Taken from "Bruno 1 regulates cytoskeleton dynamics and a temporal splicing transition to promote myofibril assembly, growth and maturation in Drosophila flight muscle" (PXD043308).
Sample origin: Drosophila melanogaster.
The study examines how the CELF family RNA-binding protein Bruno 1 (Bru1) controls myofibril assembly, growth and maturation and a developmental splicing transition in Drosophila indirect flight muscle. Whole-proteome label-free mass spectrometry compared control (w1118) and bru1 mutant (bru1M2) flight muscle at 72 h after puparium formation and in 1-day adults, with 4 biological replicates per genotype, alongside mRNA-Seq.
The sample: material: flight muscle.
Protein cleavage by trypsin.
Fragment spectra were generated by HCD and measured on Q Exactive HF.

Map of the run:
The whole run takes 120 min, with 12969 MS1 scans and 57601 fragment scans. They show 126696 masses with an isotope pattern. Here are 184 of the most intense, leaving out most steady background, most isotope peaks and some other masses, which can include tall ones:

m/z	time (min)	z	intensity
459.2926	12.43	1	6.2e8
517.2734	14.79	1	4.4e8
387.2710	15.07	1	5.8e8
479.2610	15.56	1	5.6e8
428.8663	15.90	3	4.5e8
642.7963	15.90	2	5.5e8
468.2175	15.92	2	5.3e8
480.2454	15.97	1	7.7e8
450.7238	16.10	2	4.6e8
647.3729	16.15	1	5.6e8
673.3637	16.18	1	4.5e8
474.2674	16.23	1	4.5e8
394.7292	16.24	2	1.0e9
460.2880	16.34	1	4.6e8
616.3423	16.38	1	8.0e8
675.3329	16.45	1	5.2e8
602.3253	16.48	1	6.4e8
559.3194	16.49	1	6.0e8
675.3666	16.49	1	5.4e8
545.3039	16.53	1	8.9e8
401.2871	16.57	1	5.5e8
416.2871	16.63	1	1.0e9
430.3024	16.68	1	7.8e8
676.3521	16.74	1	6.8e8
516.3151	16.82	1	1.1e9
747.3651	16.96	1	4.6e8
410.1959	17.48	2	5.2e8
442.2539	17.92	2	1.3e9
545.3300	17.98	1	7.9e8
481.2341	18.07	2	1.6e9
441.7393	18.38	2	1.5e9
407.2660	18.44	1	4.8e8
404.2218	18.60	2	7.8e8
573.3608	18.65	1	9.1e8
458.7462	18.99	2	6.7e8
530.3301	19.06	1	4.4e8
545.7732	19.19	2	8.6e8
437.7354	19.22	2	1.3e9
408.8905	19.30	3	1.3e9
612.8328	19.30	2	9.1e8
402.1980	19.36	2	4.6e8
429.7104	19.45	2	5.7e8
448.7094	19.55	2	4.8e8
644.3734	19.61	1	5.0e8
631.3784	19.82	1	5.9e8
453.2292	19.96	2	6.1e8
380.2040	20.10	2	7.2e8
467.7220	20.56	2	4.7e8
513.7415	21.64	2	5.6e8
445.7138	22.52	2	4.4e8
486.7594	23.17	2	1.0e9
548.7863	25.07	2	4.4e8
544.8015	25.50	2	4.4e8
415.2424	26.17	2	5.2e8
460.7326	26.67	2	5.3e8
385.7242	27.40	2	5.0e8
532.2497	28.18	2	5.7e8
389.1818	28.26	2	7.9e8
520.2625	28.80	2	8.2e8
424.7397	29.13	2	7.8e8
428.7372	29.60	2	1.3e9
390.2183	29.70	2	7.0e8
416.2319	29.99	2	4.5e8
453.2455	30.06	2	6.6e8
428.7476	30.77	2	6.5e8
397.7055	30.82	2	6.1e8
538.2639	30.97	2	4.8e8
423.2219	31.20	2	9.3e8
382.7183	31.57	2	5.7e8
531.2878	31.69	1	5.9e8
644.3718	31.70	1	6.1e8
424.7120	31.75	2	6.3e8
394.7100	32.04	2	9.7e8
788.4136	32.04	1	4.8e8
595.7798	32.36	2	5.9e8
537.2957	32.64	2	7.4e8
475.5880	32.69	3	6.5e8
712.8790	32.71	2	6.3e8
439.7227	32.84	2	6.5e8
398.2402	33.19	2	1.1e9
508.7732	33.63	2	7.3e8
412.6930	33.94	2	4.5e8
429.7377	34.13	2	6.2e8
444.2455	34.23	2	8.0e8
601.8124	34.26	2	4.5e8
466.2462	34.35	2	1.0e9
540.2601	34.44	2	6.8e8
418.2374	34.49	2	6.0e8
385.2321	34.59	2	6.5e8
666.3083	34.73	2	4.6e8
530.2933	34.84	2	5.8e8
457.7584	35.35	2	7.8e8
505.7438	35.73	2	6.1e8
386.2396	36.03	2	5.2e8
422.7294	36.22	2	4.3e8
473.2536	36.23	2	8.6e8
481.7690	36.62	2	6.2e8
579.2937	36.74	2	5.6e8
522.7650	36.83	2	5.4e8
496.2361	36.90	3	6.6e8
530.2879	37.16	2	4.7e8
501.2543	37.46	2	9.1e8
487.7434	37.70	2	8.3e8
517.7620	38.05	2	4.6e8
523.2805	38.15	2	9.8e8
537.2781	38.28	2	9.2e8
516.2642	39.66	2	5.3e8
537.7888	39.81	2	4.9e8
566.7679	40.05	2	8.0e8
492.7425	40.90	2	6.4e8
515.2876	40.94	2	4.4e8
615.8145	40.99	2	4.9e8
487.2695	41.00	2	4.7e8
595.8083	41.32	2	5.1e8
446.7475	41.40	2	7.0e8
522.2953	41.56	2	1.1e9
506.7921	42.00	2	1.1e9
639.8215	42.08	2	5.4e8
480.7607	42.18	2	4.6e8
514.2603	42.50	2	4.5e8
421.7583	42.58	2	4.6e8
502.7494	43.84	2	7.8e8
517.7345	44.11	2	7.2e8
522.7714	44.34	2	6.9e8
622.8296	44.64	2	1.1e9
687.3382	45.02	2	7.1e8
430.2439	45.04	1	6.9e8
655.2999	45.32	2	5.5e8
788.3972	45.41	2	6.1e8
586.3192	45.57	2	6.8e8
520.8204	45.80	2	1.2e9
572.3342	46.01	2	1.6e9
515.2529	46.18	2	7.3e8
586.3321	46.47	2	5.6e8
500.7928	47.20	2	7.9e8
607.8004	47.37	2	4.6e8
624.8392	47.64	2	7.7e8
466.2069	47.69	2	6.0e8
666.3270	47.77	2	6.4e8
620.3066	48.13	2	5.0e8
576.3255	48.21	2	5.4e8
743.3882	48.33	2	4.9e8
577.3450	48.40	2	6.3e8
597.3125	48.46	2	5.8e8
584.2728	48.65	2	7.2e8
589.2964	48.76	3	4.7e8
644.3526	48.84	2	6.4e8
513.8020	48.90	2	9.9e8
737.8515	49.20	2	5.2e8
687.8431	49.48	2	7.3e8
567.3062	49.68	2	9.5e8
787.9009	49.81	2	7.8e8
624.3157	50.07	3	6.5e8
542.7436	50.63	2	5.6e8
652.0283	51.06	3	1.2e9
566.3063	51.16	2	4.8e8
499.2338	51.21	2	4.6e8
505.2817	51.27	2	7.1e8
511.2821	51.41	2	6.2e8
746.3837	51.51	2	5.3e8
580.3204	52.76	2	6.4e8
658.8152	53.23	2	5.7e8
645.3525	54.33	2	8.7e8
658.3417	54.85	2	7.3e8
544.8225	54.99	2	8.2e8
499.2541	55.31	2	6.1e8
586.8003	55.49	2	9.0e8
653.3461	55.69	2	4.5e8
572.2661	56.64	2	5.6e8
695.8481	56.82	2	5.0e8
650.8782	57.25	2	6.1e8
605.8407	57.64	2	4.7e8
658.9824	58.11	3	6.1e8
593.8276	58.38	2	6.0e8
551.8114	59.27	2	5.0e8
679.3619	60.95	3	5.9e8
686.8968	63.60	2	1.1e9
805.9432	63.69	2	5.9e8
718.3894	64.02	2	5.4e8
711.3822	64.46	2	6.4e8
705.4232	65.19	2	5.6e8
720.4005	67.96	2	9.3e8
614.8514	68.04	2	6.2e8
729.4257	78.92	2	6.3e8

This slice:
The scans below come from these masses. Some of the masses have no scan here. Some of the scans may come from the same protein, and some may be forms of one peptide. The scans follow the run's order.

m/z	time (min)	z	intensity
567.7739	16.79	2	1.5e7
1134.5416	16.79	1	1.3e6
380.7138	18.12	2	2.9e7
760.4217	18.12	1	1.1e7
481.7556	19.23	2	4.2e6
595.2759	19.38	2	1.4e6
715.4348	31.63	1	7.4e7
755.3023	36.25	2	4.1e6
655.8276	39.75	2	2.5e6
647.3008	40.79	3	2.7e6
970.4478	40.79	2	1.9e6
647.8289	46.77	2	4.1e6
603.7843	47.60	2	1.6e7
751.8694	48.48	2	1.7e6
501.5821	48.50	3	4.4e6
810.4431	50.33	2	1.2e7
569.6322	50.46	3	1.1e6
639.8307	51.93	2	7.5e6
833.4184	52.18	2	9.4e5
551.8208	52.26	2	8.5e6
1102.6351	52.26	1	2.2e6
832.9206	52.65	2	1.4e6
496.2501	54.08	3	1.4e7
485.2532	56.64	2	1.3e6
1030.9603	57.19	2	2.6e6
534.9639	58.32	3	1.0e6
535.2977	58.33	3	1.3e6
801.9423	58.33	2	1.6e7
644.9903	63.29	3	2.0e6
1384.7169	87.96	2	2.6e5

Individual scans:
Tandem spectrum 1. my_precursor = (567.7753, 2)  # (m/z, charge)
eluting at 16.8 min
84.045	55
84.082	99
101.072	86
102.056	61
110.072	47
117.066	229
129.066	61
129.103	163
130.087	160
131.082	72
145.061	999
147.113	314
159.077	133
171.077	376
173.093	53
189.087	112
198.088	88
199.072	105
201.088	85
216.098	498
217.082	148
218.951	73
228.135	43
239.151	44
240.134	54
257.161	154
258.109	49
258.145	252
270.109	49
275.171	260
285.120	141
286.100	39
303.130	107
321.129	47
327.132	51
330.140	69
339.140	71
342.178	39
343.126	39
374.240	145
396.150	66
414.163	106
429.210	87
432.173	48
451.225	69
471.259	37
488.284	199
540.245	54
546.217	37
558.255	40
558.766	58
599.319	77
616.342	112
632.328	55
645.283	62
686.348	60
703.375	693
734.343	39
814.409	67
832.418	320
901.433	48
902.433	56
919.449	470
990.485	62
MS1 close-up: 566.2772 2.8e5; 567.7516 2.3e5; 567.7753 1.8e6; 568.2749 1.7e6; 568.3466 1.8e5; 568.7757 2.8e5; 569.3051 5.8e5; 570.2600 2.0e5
Top candidate: SGASESQNVQK
How sure: 0.99
Interpreted peaks: 147.113 [y1 +K] | 275.171 [y2 +Q] | 374.240 [y3 +V] | 488.284 [y4 +N] | 616.342 [y5 +Q] | 703.375 [y6 +S] | 832.418 [y7 +E] | 919.449 [y8 +S] | 990.485 [y9 +A] | 145.061 [b2 +SG] | 216.098 [b3 +A] | 303.130 [b4 +S] | 432.173 [b5 +E] | 129.103 [y1-H2O] | 130.087 [y1-NH3] | 257.161 [y2-H2O] | 258.145 [y2-NH3] | 471.259 [y4-NH3] | 599.319 [y5-NH3] | 686.348 [y6-NH3] | 814.409 [y7-H2O] | 901.433 [y8-H2O] | 451.225 [y8-H2O++] | 198.088 [b3-H2O] | 285.120 [b4-H2O] | 414.163 [b5-H2O] | 117.066 [a2] | 558.766 [precursor-H2O++] | 129.066 [int GA] | 131.082 [int AS-CO] | 159.077 [int AS] | 189.087 [int SE-CO] | 199.072 [int SE-H2O] | 217.082 [int SE] | 228.135 [int VQ] | 330.140 [int SQN] | 342.178 [int QNV] | 429.210 [int SQNV] | 84.045 [imm(E-H2O)] | 84.082 [imm(K-NH3)] | 101.072 [imm(Q)] | 102.056 [imm(E)]

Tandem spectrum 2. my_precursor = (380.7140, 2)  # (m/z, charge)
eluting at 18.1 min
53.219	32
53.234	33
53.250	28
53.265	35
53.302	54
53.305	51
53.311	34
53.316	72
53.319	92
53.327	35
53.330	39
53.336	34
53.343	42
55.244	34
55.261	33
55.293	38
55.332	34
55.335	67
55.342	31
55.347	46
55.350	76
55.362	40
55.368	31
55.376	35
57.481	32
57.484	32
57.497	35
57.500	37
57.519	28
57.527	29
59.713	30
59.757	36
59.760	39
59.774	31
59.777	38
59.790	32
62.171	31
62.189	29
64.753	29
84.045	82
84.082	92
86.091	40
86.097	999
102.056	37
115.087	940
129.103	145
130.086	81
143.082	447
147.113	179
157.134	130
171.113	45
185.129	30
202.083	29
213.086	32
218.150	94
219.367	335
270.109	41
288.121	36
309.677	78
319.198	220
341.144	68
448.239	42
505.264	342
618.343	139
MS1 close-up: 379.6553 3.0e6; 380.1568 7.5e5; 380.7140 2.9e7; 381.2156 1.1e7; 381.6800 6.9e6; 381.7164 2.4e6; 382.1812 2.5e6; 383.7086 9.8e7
Top candidate: AALGETAK
How sure: 0.99
Interpreted peaks: 147.113 [y1 +K] | 218.150 [y2 +A] | 319.198 [y3 +T] | 448.239 [y4 +E] | 505.264 [y5 +G] | 618.343 [y6 +L] | 309.677 [y6++] | 143.082 [b2 +AA] | 129.103 [y1-H2O] | 130.086 [y1-NH3] | 115.087 [a2] | 157.134 [int AL-CO] | 171.113 [int LG] | 185.129 [int AL] | 270.109 [int GET-H2O] | 288.121 [int GET] | 84.045 [imm(E-H2O)] | 84.082 [imm(K-NH3)] | 86.097 [imm(L/I)] | 102.056 [imm(E)]

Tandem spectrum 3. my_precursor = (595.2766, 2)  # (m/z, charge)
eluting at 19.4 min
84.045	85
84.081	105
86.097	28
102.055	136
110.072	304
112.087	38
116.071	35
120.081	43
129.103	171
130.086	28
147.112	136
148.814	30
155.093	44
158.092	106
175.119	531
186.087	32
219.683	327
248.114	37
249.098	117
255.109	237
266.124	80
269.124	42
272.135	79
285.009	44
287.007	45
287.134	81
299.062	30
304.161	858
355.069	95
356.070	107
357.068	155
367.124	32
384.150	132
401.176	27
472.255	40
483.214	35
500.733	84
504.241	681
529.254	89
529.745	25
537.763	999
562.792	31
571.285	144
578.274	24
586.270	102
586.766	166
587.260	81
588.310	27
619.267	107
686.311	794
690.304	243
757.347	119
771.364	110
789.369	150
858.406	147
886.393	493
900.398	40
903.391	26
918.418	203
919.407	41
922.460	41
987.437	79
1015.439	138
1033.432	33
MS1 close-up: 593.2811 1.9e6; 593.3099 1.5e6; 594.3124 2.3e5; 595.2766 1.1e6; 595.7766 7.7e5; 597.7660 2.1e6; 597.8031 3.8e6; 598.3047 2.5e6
Top candidate: DREVADAEER
How sure: 0.99
Interpreted peaks: 175.119 [y1 +R] | 304.161 [y2 +E] | 504.241 [y4 +AE] | 619.267 [y5 +D] | 690.304 [y6 +A] | 789.369 [y7 +V] | 918.418 [y8 +E] | 537.763 [y9++ +R] | 272.135 [b2 +DR] | 401.176 [b3 +E] | 571.285 [b5 +VA] | 686.311 [b6 +D] | 757.347 [b7 +A] | 886.393 [b8 +E] | 1015.439 [b9 +E] | 158.092 [y1-NH3] | 287.134 [y2-NH3] | 771.364 [y7-H2O] | 900.398 [y8-H2O] | 529.254 [y9-NH3++] | 255.109 [b2-NH3] | 384.150 [b3-NH3] | 483.214 [b4-NH3] | 987.437 [a9] | 586.270 [precursor-H2O++] | 586.766 [precursor-NH3++] | 84.045 [imm(E-H2O)] | 102.055 [imm(E)] | 112.087 [imm(R-NH3)]

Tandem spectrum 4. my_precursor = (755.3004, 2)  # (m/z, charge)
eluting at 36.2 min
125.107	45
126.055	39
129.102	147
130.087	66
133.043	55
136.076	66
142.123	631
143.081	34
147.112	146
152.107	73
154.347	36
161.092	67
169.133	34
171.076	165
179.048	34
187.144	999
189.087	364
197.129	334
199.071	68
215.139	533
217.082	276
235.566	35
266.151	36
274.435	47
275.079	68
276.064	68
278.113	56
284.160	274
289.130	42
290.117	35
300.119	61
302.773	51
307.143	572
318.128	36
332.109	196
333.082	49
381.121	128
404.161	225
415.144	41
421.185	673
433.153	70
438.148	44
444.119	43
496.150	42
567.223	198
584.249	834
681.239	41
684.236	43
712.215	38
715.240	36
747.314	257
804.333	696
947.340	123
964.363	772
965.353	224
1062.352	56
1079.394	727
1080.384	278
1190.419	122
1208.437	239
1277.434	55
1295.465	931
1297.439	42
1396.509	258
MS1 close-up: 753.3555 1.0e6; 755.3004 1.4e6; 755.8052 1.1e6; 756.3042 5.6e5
Top candidate: ITSEDC[Carbamidomethyl]GYYNC[Carbamidomethyl]K
How sure: 0.99
Interpreted peaks: 147.112 [y1 +K] | 307.143 [y2 +C[Carbamidomethyl]] | 421.185 [y3 +N] | 584.249 [y4 +Y] | 747.314 [y5 +Y] | 804.333 [y6 +G] | 964.363 [y7 +C[Carbamidomethyl]] | 1079.394 [y8 +D] | 1208.437 [y9 +E] | 1295.465 [y10 +S] | 1396.509 [y11 +T] | 215.139 [b2 +IT] | 129.102 [y1-H2O] | 130.087 [y1-NH3] | 289.130 [y2-H2O] | 290.117 [y2-NH3] | 404.161 [y3-NH3] | 567.223 [y4-NH3] | 947.340 [y7-NH3] | 1190.419 [y9-H2O] | 197.129 [b2-H2O] | 284.160 [b3-H2O] | 187.144 [a2] | 161.092 [int TS-CO] | 171.076 [int TS-H2O] | 189.087 [int TS] | 199.071 [int SE-H2O] | 217.082 [int SE] | 275.079 [int NC[Carbamidomethyl]] | 276.064 [int DC[Carbamidomethyl]] | 278.113 [int YN] | 300.119 [int TSE-H2O] | 318.128 [int TSE] | 332.109 [int SED] | 381.121 [int C[Carbamidomethyl]GY] | 433.153 [int TSED] | 496.150 [int DC[Carbamidomethyl]GY] | 133.043 [imm(C(cam))] | 136.076 [imm(Y)]

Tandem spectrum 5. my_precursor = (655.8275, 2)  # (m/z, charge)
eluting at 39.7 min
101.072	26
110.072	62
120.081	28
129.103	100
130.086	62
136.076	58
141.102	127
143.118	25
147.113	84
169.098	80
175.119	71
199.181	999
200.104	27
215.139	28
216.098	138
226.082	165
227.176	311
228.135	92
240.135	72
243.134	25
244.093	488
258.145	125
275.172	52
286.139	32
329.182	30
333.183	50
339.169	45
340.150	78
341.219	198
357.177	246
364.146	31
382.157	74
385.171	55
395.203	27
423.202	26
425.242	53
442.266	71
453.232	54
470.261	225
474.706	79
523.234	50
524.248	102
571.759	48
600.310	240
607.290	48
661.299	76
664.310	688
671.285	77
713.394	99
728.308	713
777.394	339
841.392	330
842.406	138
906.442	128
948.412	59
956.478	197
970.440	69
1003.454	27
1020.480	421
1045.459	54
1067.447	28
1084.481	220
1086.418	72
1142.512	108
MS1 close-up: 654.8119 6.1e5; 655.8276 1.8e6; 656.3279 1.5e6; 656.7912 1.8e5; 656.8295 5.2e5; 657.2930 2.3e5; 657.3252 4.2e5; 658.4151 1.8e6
Top candidate: LINEIGM[Oxidation]TM[Oxidation]TR
How sure: 0.99
Interpreted peaks: 175.119 [y1 +R] | 423.202 [y3 +M[Oxidation]T] | 524.248 [y4 +T] | 671.285 [y5 +M[Oxidation]] | 728.308 [y6 +G] | 841.392 [y7 +I] | 970.440 [y8 +E] | 1084.481 [y9 +N] | 227.176 [b2 +LI] | 341.219 [b3 +N] | 470.261 [b4 +E] | 607.290 [y5-CH4SO] | 664.310 [y6-CH4SO] | 777.394 [y7-CH4SO] | 906.442 [y8-CH4SO] | 1020.480 [y9-CH4SO] | 1067.447 [y9-NH3] | 453.232 [b4-NH3] | 199.181 [a2] | 442.266 [a4] | 339.169 [int INE-H2O] | 357.177 [int INE]

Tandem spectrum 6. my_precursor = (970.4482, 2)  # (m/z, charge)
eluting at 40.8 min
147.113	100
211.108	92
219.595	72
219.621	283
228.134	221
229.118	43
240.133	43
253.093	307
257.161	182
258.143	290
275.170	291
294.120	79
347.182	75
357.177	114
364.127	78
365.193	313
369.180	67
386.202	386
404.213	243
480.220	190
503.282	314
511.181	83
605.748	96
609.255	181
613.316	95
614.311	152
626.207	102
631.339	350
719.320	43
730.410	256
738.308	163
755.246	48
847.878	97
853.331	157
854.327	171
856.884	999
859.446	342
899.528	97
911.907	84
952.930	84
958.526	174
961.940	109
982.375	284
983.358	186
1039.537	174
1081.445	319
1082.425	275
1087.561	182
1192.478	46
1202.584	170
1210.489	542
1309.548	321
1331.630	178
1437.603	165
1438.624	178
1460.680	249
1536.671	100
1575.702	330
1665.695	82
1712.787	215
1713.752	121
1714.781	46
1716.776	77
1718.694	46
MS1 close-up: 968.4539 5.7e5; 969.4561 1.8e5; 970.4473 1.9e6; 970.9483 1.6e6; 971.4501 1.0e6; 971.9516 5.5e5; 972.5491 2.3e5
Top candidate: VQHDEEDEVEVQVEQK
How sure: 0.99
Interpreted peaks: 147.113 [y1 +K] | 275.170 [y2 +Q] | 404.213 [y3 +E] | 503.282 [y4 +V] | 631.339 [y5 +Q] | 730.410 [y6 +V] | 859.446 [y7 +E] | 958.526 [y8 +V] | 1087.561 [y9 +E] | 1202.584 [y10 +D] | 1331.630 [y11 +E] | 1460.680 [y12 +E] | 1575.702 [y13 +D] | 1712.787 [y14 +H] | 856.884 [y14++] | 228.134 [b2 +VQ] | 365.193 [b3 +H] | 480.220 [b4 +D] | 609.255 [b5 +E] | 738.308 [b6 +E] | 853.331 [b7 +D] | 982.375 [b8 +E] | 1081.445 [b9 +V] | 1210.489 [b10 +E] | 605.748 [b10++] | 1309.548 [b11 +V] | 1437.603 [b12 +Q] | 719.320 [b12++] | 1536.671 [b13 +V] | 257.161 [y2-H2O] | 258.143 [y2-NH3] | 386.202 [y3-H2O] | 614.311 [y5-NH3] | 847.878 [y14-H2O++] | 911.907 [y15-H2O++] | 211.108 [b2-NH3] | 347.182 [b3-H2O] | 1192.478 [b10-H2O] | 961.940 [precursor-NH3++] | 229.118 [int EV] | 253.093 [int HD] | 357.177 [int EVQ] | 511.181 [int HDEE]

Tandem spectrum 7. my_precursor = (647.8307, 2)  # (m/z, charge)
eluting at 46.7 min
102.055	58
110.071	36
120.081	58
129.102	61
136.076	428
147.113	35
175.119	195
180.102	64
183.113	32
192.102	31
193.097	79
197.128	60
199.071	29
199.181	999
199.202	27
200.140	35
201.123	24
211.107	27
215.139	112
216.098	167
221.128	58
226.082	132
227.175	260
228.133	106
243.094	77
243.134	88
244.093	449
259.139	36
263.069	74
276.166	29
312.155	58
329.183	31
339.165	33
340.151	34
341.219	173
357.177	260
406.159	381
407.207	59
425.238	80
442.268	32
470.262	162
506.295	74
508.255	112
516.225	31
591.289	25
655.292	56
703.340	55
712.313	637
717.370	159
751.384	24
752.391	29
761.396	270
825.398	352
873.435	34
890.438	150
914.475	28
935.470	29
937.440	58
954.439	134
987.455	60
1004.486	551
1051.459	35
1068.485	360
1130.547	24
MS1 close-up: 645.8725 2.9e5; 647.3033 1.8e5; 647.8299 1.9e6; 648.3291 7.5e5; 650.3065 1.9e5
Compared with scan 5, the neutral mass is about 15.99 Da lighter. Shared peaks include that scan's b2, b3, b4 and y1. Shifted by that mass: that scan's y3 to 407.207, y4 to 508.255, y5 to 655.292, y6 to 712.313, y7 to 825.398.
Top candidate: LINEIGM[Oxidation]TMTR
How sure: 0.99
Interpreted peaks: 175.119 [y1 +R] | 276.166 [y2 +T] | 407.207 [y3 +M] | 508.255 [y4 +T] | 655.292 [y5 +M[Oxidation]] | 712.313 [y6 +G] | 825.398 [y7 +I] | 954.439 [y8 +E] | 1068.485 [y9 +N] | 591.289 [y10++ +I] | 227.175 [b2 +LI] | 341.219 [b3 +N] | 470.262 [b4 +E] | 259.139 [y2-NH3] | 761.396 [y7-CH4SO] | 890.438 [y8-CH4SO] | 1004.486 [y9-CH4SO] | 1051.459 [y9-NH3] | 199.181 [a2] | 442.268 [a4] | 200.140 [int IN-CO] | 215.139 [int EI-CO] | 216.098 [int NE-CO] | 226.082 [int NE-H2O] | 228.133 [int IN] | 243.134 [int EI] | 244.093 [int NE] | 339.165 [int INE-H2O] | 357.177 [int INE] | 102.055 [imm(E)]

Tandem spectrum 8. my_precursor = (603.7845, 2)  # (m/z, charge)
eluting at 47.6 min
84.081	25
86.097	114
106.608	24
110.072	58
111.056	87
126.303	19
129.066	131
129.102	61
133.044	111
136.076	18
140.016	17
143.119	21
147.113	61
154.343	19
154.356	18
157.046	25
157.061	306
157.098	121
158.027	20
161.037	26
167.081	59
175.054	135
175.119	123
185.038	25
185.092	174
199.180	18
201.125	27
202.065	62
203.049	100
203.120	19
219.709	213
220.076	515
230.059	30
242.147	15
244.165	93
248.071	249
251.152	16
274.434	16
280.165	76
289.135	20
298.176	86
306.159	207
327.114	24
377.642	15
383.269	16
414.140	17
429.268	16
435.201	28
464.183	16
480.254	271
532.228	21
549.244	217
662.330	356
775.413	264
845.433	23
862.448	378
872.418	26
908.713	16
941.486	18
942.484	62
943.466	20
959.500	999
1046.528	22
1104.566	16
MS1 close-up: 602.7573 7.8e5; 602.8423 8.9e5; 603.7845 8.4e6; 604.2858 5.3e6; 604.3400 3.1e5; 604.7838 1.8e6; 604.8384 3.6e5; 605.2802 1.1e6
Top candidate: C[Carbamidomethyl]SPSLLNEMR
How sure: 0.99
Interpreted peaks: 175.119 [y1 +R] | 306.159 [y2 +M] | 435.201 [y3 +E] | 549.244 [y4 +N] | 662.330 [y5 +L] | 775.413 [y6 +L] | 862.448 [y7 +S] | 959.500 [y8 +P] | 480.254 [y8++] | 1046.528 [y9 +S] | 248.071 [b2 +C[Carbamidomethyl]S] | 289.135 [y2-NH3] | 941.486 [y8-H2O] | 230.059 [b2-H2O] | 327.114 [b3-H2O] | 414.140 [b4-H2O] | 133.044 [a1] | 220.076 [a2] | 157.098 [int SP-CO] | 167.081 [int SP-H2O] | 185.092 [int SP] | 201.125 [int SL] | 280.165 [int PSL-H2O] | 298.176 [int PSL] | 86.097 [imm(L/I)]

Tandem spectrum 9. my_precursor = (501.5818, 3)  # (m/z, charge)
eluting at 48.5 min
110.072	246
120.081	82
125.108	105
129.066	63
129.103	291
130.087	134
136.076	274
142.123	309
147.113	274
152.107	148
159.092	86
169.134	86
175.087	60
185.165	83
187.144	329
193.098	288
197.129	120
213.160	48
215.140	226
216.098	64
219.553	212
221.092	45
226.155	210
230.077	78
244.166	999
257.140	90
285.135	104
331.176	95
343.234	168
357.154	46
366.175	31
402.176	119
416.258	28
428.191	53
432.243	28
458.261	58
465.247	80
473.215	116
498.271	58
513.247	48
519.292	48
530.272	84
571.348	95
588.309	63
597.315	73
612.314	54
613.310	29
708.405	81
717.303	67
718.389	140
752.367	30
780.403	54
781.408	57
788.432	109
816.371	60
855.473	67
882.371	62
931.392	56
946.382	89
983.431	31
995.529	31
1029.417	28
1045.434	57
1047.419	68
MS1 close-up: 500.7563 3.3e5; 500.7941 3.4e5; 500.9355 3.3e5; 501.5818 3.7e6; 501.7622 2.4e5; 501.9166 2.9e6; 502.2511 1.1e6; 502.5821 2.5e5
Top candidate: LTNDGM[Oxidation]FHLDVPK
How sure: 0.99
Interpreted peaks: 147.113 [y1 +K] | 244.166 [y2 +P] | 343.234 [y3 +V] | 458.261 [y4 +D] | 571.348 [y5 +L] | 708.405 [y6 +H] | 855.473 [y7 +F] | 530.272 [y9++ +GM[Oxidation]] | 215.140 [b2 +LT] | 129.103 [y1-H2O] | 130.087 [y1-NH3] | 226.155 [y2-H2O] | 995.529 [y9-CH4SO] | 498.271 [y9-CH4SO++] | 197.129 [b2-H2O] | 187.144 [a2] | 366.175 [int HLD] | 465.247 [int HLDV] | 513.247 [int FHLD] | 110.072 [imm(H)] | 120.081 [imm(F)]

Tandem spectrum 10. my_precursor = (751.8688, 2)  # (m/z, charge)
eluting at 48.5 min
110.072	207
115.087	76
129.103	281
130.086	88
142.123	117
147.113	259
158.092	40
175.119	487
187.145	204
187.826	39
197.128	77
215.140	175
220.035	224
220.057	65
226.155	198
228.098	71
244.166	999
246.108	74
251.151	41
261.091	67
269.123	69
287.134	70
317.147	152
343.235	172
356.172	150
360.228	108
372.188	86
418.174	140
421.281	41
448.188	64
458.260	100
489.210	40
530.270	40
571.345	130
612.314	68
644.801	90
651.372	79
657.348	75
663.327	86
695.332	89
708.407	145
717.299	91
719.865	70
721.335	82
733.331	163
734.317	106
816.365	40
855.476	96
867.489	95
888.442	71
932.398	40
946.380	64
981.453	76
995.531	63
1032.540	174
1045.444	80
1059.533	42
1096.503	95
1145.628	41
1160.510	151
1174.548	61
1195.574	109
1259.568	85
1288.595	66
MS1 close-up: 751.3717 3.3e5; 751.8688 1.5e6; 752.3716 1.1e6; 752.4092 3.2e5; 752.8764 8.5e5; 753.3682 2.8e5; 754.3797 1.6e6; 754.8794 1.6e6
The same neutral mass as scan 9, in a different charge state and at about the same time. Recurring here: that scan's y1, y2, y3, y4, y5, y6, y7 and y9++.
Top candidate: LTNDGM[Oxidation]FHLDVPK
How sure: 0.99
Interpreted peaks: 147.113 [y1 +K] | 244.166 [y2 +P] | 343.235 [y3 +V] | 458.260 [y4 +D] | 571.345 [y5 +L] | 708.407 [y6 +H] | 855.476 [y7 +F] | 1059.533 [y9 +GM[Oxidation]] | 530.270 [y9++] | 1174.548 [y10 +D] | 1288.595 [y11 +N] | 644.801 [y11++] | 695.332 [y12++ +T] | 215.140 [b2 +LT] | 932.398 [b8] | 1160.510 [b10 +LD] | 1259.568 [b11 +V] | 129.103 [y1-H2O] | 130.086 [y1-NH3] | 226.155 [y2-H2O] | 995.531 [y9-CH4SO] | 663.327 [y12-CH4SO++] | 197.128 [b2-H2O] | 1096.503 [b10-CH4SO] | 1195.574 [b11-CH4SO] | 187.145 [a2] | 251.151 [int HL] | 110.072 [imm(H)]

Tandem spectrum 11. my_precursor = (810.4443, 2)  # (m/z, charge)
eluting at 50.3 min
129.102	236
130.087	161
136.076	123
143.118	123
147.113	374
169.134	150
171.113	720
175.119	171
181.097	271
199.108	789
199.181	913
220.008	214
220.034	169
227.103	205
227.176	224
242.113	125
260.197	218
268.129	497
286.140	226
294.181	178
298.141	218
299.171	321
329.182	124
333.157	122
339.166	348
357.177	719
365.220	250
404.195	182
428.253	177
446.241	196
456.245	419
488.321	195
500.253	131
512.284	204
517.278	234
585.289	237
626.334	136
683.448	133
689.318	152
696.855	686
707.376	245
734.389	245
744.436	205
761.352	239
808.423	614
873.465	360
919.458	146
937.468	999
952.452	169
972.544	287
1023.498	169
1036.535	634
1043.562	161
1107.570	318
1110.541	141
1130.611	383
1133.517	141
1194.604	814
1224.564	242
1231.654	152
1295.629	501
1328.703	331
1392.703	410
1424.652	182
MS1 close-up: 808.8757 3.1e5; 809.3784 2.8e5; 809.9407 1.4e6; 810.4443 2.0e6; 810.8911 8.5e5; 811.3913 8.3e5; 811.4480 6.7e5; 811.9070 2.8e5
Top candidate: IIPTSAVETSM[Oxidation]NVIK isolated at M+1
How sure: 0.99
Interpreted peaks: 147.113 [y1 +K] | 260.197 [y2 +I] | 707.376 [y6] | 808.423 [y7 +T] | 937.468 [y8 +E] | 1036.535 [y9 +V] | 1107.570 [y10 +A] | 1194.604 [y11 +S] | 1392.703 [y13 +PT] | 696.855 [y13++] | 227.176 [b2 +II] | 129.102 [y1-H2O] | 130.087 [y1-NH3] | 873.465 [y8-CH4SO] | 919.458 [y8-H2O] | 1130.611 [y11-CH4SO] | 1231.654 [y12-CH4SO] | 1328.703 [y13-CH4SO] | 199.181 [a2] | 268.129 [int PTS-H2O] | 286.140 [int PTS] | 357.177 [int PTSA] | 456.245 [int PTSAV] | 585.289 [int PTSAVE]

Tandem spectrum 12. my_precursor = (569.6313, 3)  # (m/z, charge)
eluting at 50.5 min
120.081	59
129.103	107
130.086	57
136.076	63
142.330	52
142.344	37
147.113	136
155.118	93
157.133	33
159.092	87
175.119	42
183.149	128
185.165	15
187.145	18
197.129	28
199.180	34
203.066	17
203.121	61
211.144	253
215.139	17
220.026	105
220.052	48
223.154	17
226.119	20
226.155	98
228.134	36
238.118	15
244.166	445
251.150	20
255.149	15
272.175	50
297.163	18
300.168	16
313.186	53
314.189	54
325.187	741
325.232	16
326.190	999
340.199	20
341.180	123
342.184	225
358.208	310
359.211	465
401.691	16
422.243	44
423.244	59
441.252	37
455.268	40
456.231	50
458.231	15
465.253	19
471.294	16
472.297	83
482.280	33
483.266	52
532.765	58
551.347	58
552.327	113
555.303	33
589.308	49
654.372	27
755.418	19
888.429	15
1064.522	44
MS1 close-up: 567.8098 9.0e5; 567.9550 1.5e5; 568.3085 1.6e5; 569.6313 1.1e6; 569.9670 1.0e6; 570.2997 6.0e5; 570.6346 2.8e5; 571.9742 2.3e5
Top candidate: VMWLIN[Deamidated]GHTVVHGSR
How sure: 0.80
Alternative assignments: other - 0.20
Interpreted peaks: 175.119 [y1 +R] | 456.231 [y4 +HGS] | 555.303 [y5 +V] | 654.372 [y6 +V] | 755.418 [y7 +T] | 1064.522 [y10 +N[Deamidated]GH] | 532.765 [y10++] | 589.308 [y11++ +I] | 203.121 [a2] | 159.092 [imm(W)]

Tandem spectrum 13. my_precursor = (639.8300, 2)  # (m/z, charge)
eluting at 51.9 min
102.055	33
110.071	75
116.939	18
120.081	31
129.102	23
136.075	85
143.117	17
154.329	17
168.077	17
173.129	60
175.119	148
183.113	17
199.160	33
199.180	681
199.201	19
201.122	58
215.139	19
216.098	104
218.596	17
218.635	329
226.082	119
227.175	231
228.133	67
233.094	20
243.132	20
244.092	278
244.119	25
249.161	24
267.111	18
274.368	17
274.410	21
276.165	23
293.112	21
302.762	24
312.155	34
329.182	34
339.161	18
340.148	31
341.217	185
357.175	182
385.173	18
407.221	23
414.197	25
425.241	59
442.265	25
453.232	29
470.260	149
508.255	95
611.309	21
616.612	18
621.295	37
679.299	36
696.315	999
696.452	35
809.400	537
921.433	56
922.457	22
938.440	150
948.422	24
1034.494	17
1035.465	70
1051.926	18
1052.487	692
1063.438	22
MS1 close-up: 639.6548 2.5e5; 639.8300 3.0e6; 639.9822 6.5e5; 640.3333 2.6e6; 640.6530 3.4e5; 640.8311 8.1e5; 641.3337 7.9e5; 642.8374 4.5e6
Against scan 7, this peptide measures about 16.00 Da lighter. Recurring here: that scan's b2, b3, b4, y1, y2 and y4. Shifted by that mass: scan 7's y6 to 696.315, y7 to 809.400, y8 to 938.440, y9 to 1052.487.
Top candidate: LINEIGMTMTR
How sure: 0.99
Interpreted peaks: 175.119 [y1 +R] | 276.165 [y2 +T] | 508.255 [y4 +TM] | 696.315 [y6 +GM] | 809.400 [y7 +I] | 938.440 [y8 +E] | 1052.487 [y9 +N] | 227.175 [b2 +LI] | 341.217 [b3 +N] | 470.260 [b4 +E] | 340.148 [y6-NH3++] | 1035.465 [y9-NH3] | 453.232 [b4-NH3] | 199.180 [a2] | 442.265 [a4] | 215.139 [int EI-CO] | 216.098 [int NE-CO] | 226.082 [int NE-H2O] | 228.133 [int IN] | 233.094 [int MT] | 243.132 [int EI] | 244.092 [int NE] | 357.175 [int INE] | 414.197 [int NEIG] | 102.055 [imm(E)]

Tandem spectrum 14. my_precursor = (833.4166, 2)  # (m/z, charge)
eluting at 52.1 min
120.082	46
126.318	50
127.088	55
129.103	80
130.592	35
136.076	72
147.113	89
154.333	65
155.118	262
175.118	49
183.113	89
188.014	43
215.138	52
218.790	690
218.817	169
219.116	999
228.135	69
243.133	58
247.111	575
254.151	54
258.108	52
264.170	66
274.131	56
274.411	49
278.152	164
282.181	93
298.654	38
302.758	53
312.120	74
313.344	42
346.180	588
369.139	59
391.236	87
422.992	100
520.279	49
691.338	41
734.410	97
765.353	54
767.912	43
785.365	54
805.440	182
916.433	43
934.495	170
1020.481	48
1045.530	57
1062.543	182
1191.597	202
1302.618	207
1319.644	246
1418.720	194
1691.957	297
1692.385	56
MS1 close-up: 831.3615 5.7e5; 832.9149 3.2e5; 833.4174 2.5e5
Top candidate: M[Oxidation]VVQEQEATLEIMK isolated at M+1
How sure: 0.99
Interpreted peaks: 147.113 [y1 +K] | 278.152 [y2 +M] | 391.236 [y3 +I] | 520.279 [y4 +E] | 734.410 [y6 +TL] | 805.440 [y7 +A] | 934.495 [y8 +E] | 1062.543 [y9 +Q] | 1191.597 [y10 +E] | 1319.644 [y11 +Q] | 1418.720 [y12 +V] | 247.111 [b2 +M[Oxidation]V] | 346.180 [b3 +V] | 129.103 [y1-H2O] | 1045.530 [y9-NH3] | 1302.618 [y11-NH3] | 183.113 [b2-CH4SO] | 282.181 [b3-CH4SO] | 219.116 [a2] | 215.138 [int TL] | 228.135 [int VQ] | 243.133 [int LE] | 258.108 [int QE]

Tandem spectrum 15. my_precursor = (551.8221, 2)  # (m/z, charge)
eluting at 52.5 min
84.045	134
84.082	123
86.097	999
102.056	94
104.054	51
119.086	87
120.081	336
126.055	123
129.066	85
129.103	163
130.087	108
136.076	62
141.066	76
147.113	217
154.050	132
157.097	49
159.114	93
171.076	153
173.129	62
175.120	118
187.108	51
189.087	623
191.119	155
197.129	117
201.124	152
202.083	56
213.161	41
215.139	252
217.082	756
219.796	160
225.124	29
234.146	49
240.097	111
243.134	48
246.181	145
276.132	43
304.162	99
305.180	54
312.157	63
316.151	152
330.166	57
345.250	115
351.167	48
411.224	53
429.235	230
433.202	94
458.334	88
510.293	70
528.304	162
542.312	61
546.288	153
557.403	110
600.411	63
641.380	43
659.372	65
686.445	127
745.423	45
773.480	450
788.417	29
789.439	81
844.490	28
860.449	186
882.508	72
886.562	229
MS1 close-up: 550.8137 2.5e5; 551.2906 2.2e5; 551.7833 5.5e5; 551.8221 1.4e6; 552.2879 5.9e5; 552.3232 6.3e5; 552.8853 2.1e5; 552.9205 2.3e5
Top candidate: SEISEVLVVK
How sure: 0.99
Interpreted peaks: 147.113 [y1 +K] | 246.181 [y2 +V] | 345.250 [y3 +V] | 458.334 [y4 +L] | 557.403 [y5 +V] | 686.445 [y6 +E] | 773.480 [y7 +S] | 886.562 [y8 +I] | 217.082 [b2 +SE] | 330.166 [b3 +I] | 129.103 [y1-H2O] | 130.087 [y1-NH3] | 312.157 [b3-H2O] | 189.087 [a2] | 173.129 [int IS-CO] | 201.124 [int IS] | 213.161 [int VL] | 215.139 [int EI-CO] | 225.124 [int EI-H2O] | 243.134 [int EI] | 316.151 [int SEV] | 429.235 [int ISEV] | 84.045 [imm(E-H2O)] | 84.082 [imm(K-NH3)] | 86.097 [imm(L/I)] | 102.056 [imm(E)]

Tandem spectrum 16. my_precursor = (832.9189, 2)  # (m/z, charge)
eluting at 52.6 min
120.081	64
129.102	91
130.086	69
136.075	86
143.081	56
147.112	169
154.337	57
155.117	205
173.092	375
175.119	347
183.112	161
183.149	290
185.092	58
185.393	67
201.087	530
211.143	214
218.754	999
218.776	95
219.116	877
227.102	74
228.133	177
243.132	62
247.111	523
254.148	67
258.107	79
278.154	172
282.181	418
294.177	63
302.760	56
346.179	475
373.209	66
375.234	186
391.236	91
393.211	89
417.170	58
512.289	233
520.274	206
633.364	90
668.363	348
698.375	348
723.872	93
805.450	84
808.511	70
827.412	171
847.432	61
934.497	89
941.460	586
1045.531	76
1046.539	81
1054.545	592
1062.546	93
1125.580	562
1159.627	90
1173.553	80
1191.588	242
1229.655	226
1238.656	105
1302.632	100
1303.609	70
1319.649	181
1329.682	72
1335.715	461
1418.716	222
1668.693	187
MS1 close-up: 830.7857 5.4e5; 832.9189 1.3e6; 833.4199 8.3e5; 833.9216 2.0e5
Top candidate: M[Oxidation]VVQEQEATLEIMK
How sure: 0.99
Interpreted peaks: 147.112 [y1 +K] | 278.154 [y2 +M] | 391.236 [y3 +I] | 520.274 [y4 +E] | 633.364 [y5 +L] | 805.450 [y7 +AT] | 934.497 [y8 +E] | 1062.546 [y9 +Q] | 1191.588 [y10 +E] | 1319.649 [y11 +Q] | 1418.716 [y12 +V] | 247.111 [b2 +M[Oxidation]V] | 346.179 [b3 +V] | 129.102 [y1-H2O] | 130.086 [y1-NH3] | 1045.531 [y9-NH3] | 1302.632 [y11-NH3] | 183.112 [b2-CH4SO] | 282.181 [b3-CH4SO] | 219.116 [a2] | 1046.539 [y9-NH3 iso1]

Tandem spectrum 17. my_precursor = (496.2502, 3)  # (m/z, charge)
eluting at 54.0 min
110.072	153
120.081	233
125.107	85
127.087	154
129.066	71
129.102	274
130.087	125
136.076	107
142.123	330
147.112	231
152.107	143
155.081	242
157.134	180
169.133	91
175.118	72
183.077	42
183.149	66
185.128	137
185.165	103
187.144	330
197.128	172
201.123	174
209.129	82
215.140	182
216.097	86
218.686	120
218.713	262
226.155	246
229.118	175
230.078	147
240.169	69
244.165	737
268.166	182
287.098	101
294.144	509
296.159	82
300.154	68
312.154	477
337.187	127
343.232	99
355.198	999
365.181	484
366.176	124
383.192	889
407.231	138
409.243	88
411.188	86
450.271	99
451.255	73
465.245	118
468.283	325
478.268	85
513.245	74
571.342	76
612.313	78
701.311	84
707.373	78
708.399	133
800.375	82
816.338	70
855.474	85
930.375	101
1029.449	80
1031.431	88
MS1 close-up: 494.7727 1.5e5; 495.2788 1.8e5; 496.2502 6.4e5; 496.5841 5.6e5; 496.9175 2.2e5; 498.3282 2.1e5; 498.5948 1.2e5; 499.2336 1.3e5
Relative to scan 10, this peptide measures about 15.99 Da lighter. Recurring here: that scan's b2, y1, y2, y3, y5, y6 and y7.
Top candidate: LTNDGMFHLDVPK
How sure: 0.99
Interpreted peaks: 147.112 [y1 +K] | 244.165 [y2 +P] | 343.232 [y3 +V] | 571.342 [y5 +LD] | 708.399 [y6 +H] | 855.474 [y7 +F] | 215.140 [b2 +LT] | 129.102 [y1-H2O] | 130.087 [y1-NH3] | 226.155 [y2-H2O] | 197.128 [b2-H2O] | 312.154 [b3-NH3] | 187.144 [a2] | 287.098 [int NDG] | 366.176 [int HLD] | 465.245 [int HLDV] | 513.245 [int FHLD] | 110.072 [imm(H)] | 120.081 [imm(F)]

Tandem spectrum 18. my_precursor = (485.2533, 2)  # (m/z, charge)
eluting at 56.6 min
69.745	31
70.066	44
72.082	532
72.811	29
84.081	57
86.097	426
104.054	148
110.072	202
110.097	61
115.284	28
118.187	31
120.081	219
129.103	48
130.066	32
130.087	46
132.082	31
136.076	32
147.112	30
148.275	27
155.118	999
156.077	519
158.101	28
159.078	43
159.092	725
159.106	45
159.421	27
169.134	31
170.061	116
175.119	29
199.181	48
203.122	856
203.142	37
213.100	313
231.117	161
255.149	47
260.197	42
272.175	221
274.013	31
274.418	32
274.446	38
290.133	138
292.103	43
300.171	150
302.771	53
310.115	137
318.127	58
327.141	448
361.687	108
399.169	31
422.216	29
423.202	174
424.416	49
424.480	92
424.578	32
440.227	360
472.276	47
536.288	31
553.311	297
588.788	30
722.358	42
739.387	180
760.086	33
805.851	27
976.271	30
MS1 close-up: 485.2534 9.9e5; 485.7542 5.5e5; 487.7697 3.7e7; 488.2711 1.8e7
Top candidate: VMWLINGH
How sure: 0.99
Interpreted peaks: 156.077 [y1 +H] | 213.100 [y2 +G] | 327.141 [y3 +N] | 440.227 [y4 +I] | 553.311 [y5 +L] | 739.387 [y6 +W] | 231.117 [b2 +VM] | 310.115 [y3-NH3] | 422.216 [y4-H2O] | 423.202 [y4-NH3] | 536.288 [y5-NH3] | 722.358 [y6-NH3] | 361.687 [y6-NH3++] | 203.122 [a2] | 272.175 [int WL-CO] | 290.133 [int MW-CO] | 300.171 [int WL] | 318.127 [int MW] | 72.082 [imm(V)] | 86.097 [imm(L/I)] | 104.054 [imm(M)] | 110.072 [imm(H)] | 159.092 [imm(W)]

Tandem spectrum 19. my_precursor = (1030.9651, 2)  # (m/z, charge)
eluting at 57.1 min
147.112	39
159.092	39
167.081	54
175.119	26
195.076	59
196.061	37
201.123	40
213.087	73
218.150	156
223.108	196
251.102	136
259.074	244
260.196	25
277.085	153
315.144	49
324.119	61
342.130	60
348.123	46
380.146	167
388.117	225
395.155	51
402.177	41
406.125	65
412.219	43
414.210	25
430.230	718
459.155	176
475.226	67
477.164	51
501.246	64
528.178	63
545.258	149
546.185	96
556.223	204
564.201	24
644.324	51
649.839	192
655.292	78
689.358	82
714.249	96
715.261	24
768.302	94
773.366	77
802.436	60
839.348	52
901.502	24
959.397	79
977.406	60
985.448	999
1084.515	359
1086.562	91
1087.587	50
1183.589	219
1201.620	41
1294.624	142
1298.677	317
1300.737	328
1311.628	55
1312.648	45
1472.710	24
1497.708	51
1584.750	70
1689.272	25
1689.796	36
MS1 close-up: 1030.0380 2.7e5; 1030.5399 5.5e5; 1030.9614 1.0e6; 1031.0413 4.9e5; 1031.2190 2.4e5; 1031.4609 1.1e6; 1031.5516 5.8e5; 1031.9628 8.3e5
Top candidate: EM[Oxidation]EASWQVVPDEVDPDAK
How sure: 0.99
Interpreted peaks: 147.112 [y1 +K] | 218.150 [y2 +A] | 430.230 [y4 +PD] | 545.258 [y5 +D] | 644.324 [y6 +V] | 773.366 [y7 +E] | 985.448 [y9 +PD] | 1084.515 [y10 +V] | 1183.589 [y11 +V] | 1311.628 [y12 +Q] | 1497.708 [y13 +W] | 1584.750 [y14 +S] | 277.085 [b2 +EM[Oxidation]] | 406.125 [b3 +E] | 477.164 [b4 +A] | 564.201 [b5 +S] | 977.406 [b8 +WQV] | 201.123 [y2-NH3] | 412.219 [y4-H2O] | 1294.624 [y12-NH3] | 213.087 [b2-CH4SO] | 259.074 [b2-H2O] | 342.130 [b3-CH4SO] | 388.117 [b3-H2O] | 459.155 [b4-H2O] | 546.185 [b5-H2O] | 959.397 [b8-H2O] | 315.144 [int WQ] | 348.123 [int M[Oxidation]EA] | 402.177 [int SWQ] | 414.210 [int WQV] | 501.246 [int SWQV] | 556.223 [int PDEVD] | 159.092 [imm(W)]

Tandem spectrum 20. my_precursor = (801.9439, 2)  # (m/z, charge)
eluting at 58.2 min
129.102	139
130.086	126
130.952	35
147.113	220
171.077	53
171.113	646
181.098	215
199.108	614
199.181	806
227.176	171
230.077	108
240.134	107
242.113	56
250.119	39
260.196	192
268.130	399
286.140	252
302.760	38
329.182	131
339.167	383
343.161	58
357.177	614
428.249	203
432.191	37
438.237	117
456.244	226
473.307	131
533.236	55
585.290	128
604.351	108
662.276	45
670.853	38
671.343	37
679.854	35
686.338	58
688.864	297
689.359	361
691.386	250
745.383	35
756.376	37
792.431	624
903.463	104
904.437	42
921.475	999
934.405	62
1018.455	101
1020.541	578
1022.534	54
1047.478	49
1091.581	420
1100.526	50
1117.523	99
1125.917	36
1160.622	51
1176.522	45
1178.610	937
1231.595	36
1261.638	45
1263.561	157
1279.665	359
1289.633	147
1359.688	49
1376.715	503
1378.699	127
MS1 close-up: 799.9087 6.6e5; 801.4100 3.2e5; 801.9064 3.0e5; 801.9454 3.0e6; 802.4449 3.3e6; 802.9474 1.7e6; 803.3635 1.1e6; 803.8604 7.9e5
Top candidate: IIPTSAVETSMNVIK
How sure: 0.99
Interpreted peaks: 147.113 [y1 +K] | 260.196 [y2 +I] | 473.307 [y4 +NV] | 604.351 [y5 +M] | 691.386 [y6 +S] | 792.431 [y7 +T] | 921.475 [y8 +E] | 1020.541 [y9 +V] | 1091.581 [y10 +A] | 1178.610 [y11 +S] | 1279.665 [y12 +T] | 1376.715 [y13 +P] | 688.864 [y13++] | 227.176 [b2 +II] | 129.102 [y1-H2O] | 130.086 [y1-NH3] | 903.463 [y8-H2O] | 1261.638 [y12-H2O] | 1359.688 [y13-NH3] | 679.854 [y13-H2O++] | 199.181 [a2] | 171.113 [int AV] | 181.098 [int PT-H2O] | 199.108 [int PT] | 268.130 [int PTS-H2O] | 286.140 [int PTS] | 357.177 [int PTSA] | 432.191 [int SMNV] | 456.244 [int PTSAV] | 585.290 [int PTSAVE]

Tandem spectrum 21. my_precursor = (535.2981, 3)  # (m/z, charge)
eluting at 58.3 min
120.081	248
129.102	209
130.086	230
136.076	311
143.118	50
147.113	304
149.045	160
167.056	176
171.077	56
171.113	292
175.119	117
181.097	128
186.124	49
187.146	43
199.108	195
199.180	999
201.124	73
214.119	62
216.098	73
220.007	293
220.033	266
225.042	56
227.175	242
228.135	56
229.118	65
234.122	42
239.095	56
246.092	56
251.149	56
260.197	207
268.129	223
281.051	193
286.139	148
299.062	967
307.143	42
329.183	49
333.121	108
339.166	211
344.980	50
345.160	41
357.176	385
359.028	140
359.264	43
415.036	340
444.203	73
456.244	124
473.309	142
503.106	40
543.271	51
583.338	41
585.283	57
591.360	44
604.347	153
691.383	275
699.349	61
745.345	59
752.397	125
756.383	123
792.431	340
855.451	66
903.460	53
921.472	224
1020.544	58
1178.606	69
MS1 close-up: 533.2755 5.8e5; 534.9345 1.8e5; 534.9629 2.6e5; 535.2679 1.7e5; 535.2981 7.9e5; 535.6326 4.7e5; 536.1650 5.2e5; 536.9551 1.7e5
Top candidate: IIPTSAVETSMNVIK isolated at M+1
How sure: 0.99
Interpreted peaks: 147.113 [y1 +K] | 260.197 [y2 +I] | 359.264 [y3 +V] | 473.309 [y4 +N] | 604.347 [y5 +M] | 691.383 [y6 +S] | 792.431 [y7 +T] | 921.472 [y8 +E] | 1020.544 [y9 +V] | 1178.606 [y11 +SA] | 227.175 [b2 +II] | 583.338 [b6] | 129.102 [y1-H2O] | 130.086 [y1-NH3] | 903.460 [y8-H2O] | 199.180 [a2] | 268.129 [int PTS-H2O] | 286.139 [int PTS] | 333.121 [int SMN] | 345.160 [int MNV] | 357.176 [int PTSA] | 456.244 [int PTSAV]

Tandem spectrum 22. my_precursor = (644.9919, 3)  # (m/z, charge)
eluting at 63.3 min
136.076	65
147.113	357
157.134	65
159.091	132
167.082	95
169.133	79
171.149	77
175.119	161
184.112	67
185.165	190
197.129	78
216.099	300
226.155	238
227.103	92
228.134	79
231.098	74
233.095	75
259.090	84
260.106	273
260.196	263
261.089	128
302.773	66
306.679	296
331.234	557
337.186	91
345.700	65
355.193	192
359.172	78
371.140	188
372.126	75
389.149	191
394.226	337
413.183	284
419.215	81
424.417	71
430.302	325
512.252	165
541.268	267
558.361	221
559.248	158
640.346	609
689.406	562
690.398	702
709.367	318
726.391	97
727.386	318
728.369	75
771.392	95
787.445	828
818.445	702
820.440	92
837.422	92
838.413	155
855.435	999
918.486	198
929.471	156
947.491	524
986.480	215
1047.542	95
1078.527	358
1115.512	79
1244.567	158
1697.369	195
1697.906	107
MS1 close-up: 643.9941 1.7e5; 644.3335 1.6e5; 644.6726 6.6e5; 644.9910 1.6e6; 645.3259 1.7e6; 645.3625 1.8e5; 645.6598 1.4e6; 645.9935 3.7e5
Top candidate: KPEWVSQMEEMQVALK
How sure: 0.99
Interpreted peaks: 147.113 [y1 +K] | 260.196 [y2 +L] | 331.234 [y3 +A] | 430.302 [y4 +V] | 558.361 [y5 +Q] | 689.406 [y6 +M] | 818.445 [y7 +E] | 947.491 [y8 +E] | 1078.527 [y9 +M] | 226.155 [b2 +KP] | 355.193 [b3 +E] | 640.346 [b5 +WV] | 727.386 [b6 +S] | 855.435 [b7 +Q] | 986.480 [b8 +M] | 1115.512 [b9 +E] | 1244.567 [b10 +E] | 929.471 [y8-H2O] | 337.186 [b3-H2O] | 709.367 [b6-H2O] | 837.422 [b7-H2O] | 838.413 [b7-NH3] | 419.215 [b7-H2O++] | 216.099 [int SQ] | 227.103 [int PE] | 228.134 [int QV] | 231.098 [int EE-CO] | 233.095 [int ME-CO] | 259.090 [int EE] | 260.106 [int QM] | 261.089 [int ME] | 359.172 [int MQV] | 371.140 [int QME-H2O] | 389.149 [int QME] | 413.183 [int PEW] | 512.252 [int PEWV] | 159.091 [imm(W)]

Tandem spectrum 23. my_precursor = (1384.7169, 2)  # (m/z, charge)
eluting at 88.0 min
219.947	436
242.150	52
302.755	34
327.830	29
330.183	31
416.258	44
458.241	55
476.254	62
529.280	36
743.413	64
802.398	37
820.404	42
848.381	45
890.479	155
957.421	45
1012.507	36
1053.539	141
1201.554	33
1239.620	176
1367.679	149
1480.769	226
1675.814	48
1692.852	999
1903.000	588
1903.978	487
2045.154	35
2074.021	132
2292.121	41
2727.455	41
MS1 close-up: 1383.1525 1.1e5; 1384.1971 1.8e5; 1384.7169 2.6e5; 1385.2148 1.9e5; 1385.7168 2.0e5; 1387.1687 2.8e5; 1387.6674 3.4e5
Top candidate: FSIQFAGNPIPDIQWYFNNVQLR isolated at M+1
How sure: 0.90
Interpreted peaks: 416.258 [y3 +QLR] | 743.413 [y6 +NNV] | 890.479 [y7 +F] | 1053.539 [y8 +Y] | 1239.620 [y9 +W] | 1367.679 [y10 +Q] | 1480.769 [y11 +I] | 1692.852 [y13 +PD] | 1903.000 [y15 +PI] | 2074.021 [y17 +GN] | 2292.121 [y19 +FA] | 476.254 [b4] | 1675.814 [y13-NH3] | 330.183 [b3-H2O] | 458.241 [b4-H2O] | 848.381 [b8-NH3] | 242.150 [int IQ]

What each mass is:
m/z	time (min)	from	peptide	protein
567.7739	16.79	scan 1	SGASESQNVQK	sls
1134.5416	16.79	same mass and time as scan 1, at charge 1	SGASESQNVQK	sls
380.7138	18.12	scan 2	AALGETAK	sls
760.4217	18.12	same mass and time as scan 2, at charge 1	AALGETAK	sls
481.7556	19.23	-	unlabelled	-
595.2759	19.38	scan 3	DREVADAEER	sls
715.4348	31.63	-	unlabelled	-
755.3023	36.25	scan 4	ITSEDC[Carbamidomethyl]GYYNC[Carbamidomethyl]K	sls
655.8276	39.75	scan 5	LINEIGM[Oxidation]TM[Oxidation]TR	sls
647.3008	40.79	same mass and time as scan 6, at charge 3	VQHDEEDEVEVQVEQK	sls
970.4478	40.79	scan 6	VQHDEEDEVEVQVEQK	sls
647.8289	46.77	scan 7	LINEIGM[Oxidation]TMTR	sls
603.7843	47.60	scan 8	C[Carbamidomethyl]SPSLLNEMR	sls
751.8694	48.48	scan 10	LTNDGM[Oxidation]FHLDVPK	sls
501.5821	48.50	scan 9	LTNDGM[Oxidation]FHLDVPK	sls
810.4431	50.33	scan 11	IIPTSAVETSM[Oxidation]NVIK isolated at M+1	sls
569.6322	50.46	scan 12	VMWLIN[Deamidated]GHTVVHGSR (uncertain)	sls, if the peptide is right
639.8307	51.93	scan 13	LINEIGMTMTR	sls
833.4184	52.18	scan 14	M[Oxidation]VVQEQEATLEIMK isolated at M+1	sls
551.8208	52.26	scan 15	SEISEVLVVK	sls
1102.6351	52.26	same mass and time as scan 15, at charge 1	SEISEVLVVK	sls
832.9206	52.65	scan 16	M[Oxidation]VVQEQEATLEIMK	sls
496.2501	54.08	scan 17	LTNDGMFHLDVPK	sls
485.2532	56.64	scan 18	VMWLINGH	sls
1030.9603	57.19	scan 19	EM[Oxidation]EASWQVVPDEVDPDAK	sls
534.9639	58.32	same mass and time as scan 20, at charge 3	IIPTSAVETSMNVIK	sls
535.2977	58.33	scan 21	IIPTSAVETSMNVIK isolated at M+1	sls
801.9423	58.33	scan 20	IIPTSAVETSMNVIK	sls
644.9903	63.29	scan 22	KPEWVSQMEEMQVALK	sls
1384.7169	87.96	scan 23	FSIQFAGNPIPDIQWYFNNVQLR isolated at M+1	sls

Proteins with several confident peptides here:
- Scans 1, 2, 3, 4, 5, 6, 7, 8, 9, 10, 11, 13, 14, 15, 16, 17, 18, 19, 20, 21, 22 and 23: 15 peptides of Titin (sls, Q9I7U4). These scans cover residues 4070-4087, 4123-4130, 4140-4152, 7168-7183, 7187-7196, 7200-7230, 7237-7273, 7307-7317, 7322-7336, 7348-7367 and 7385-7400 of its 18141 residues. Scan 12 may belong here too.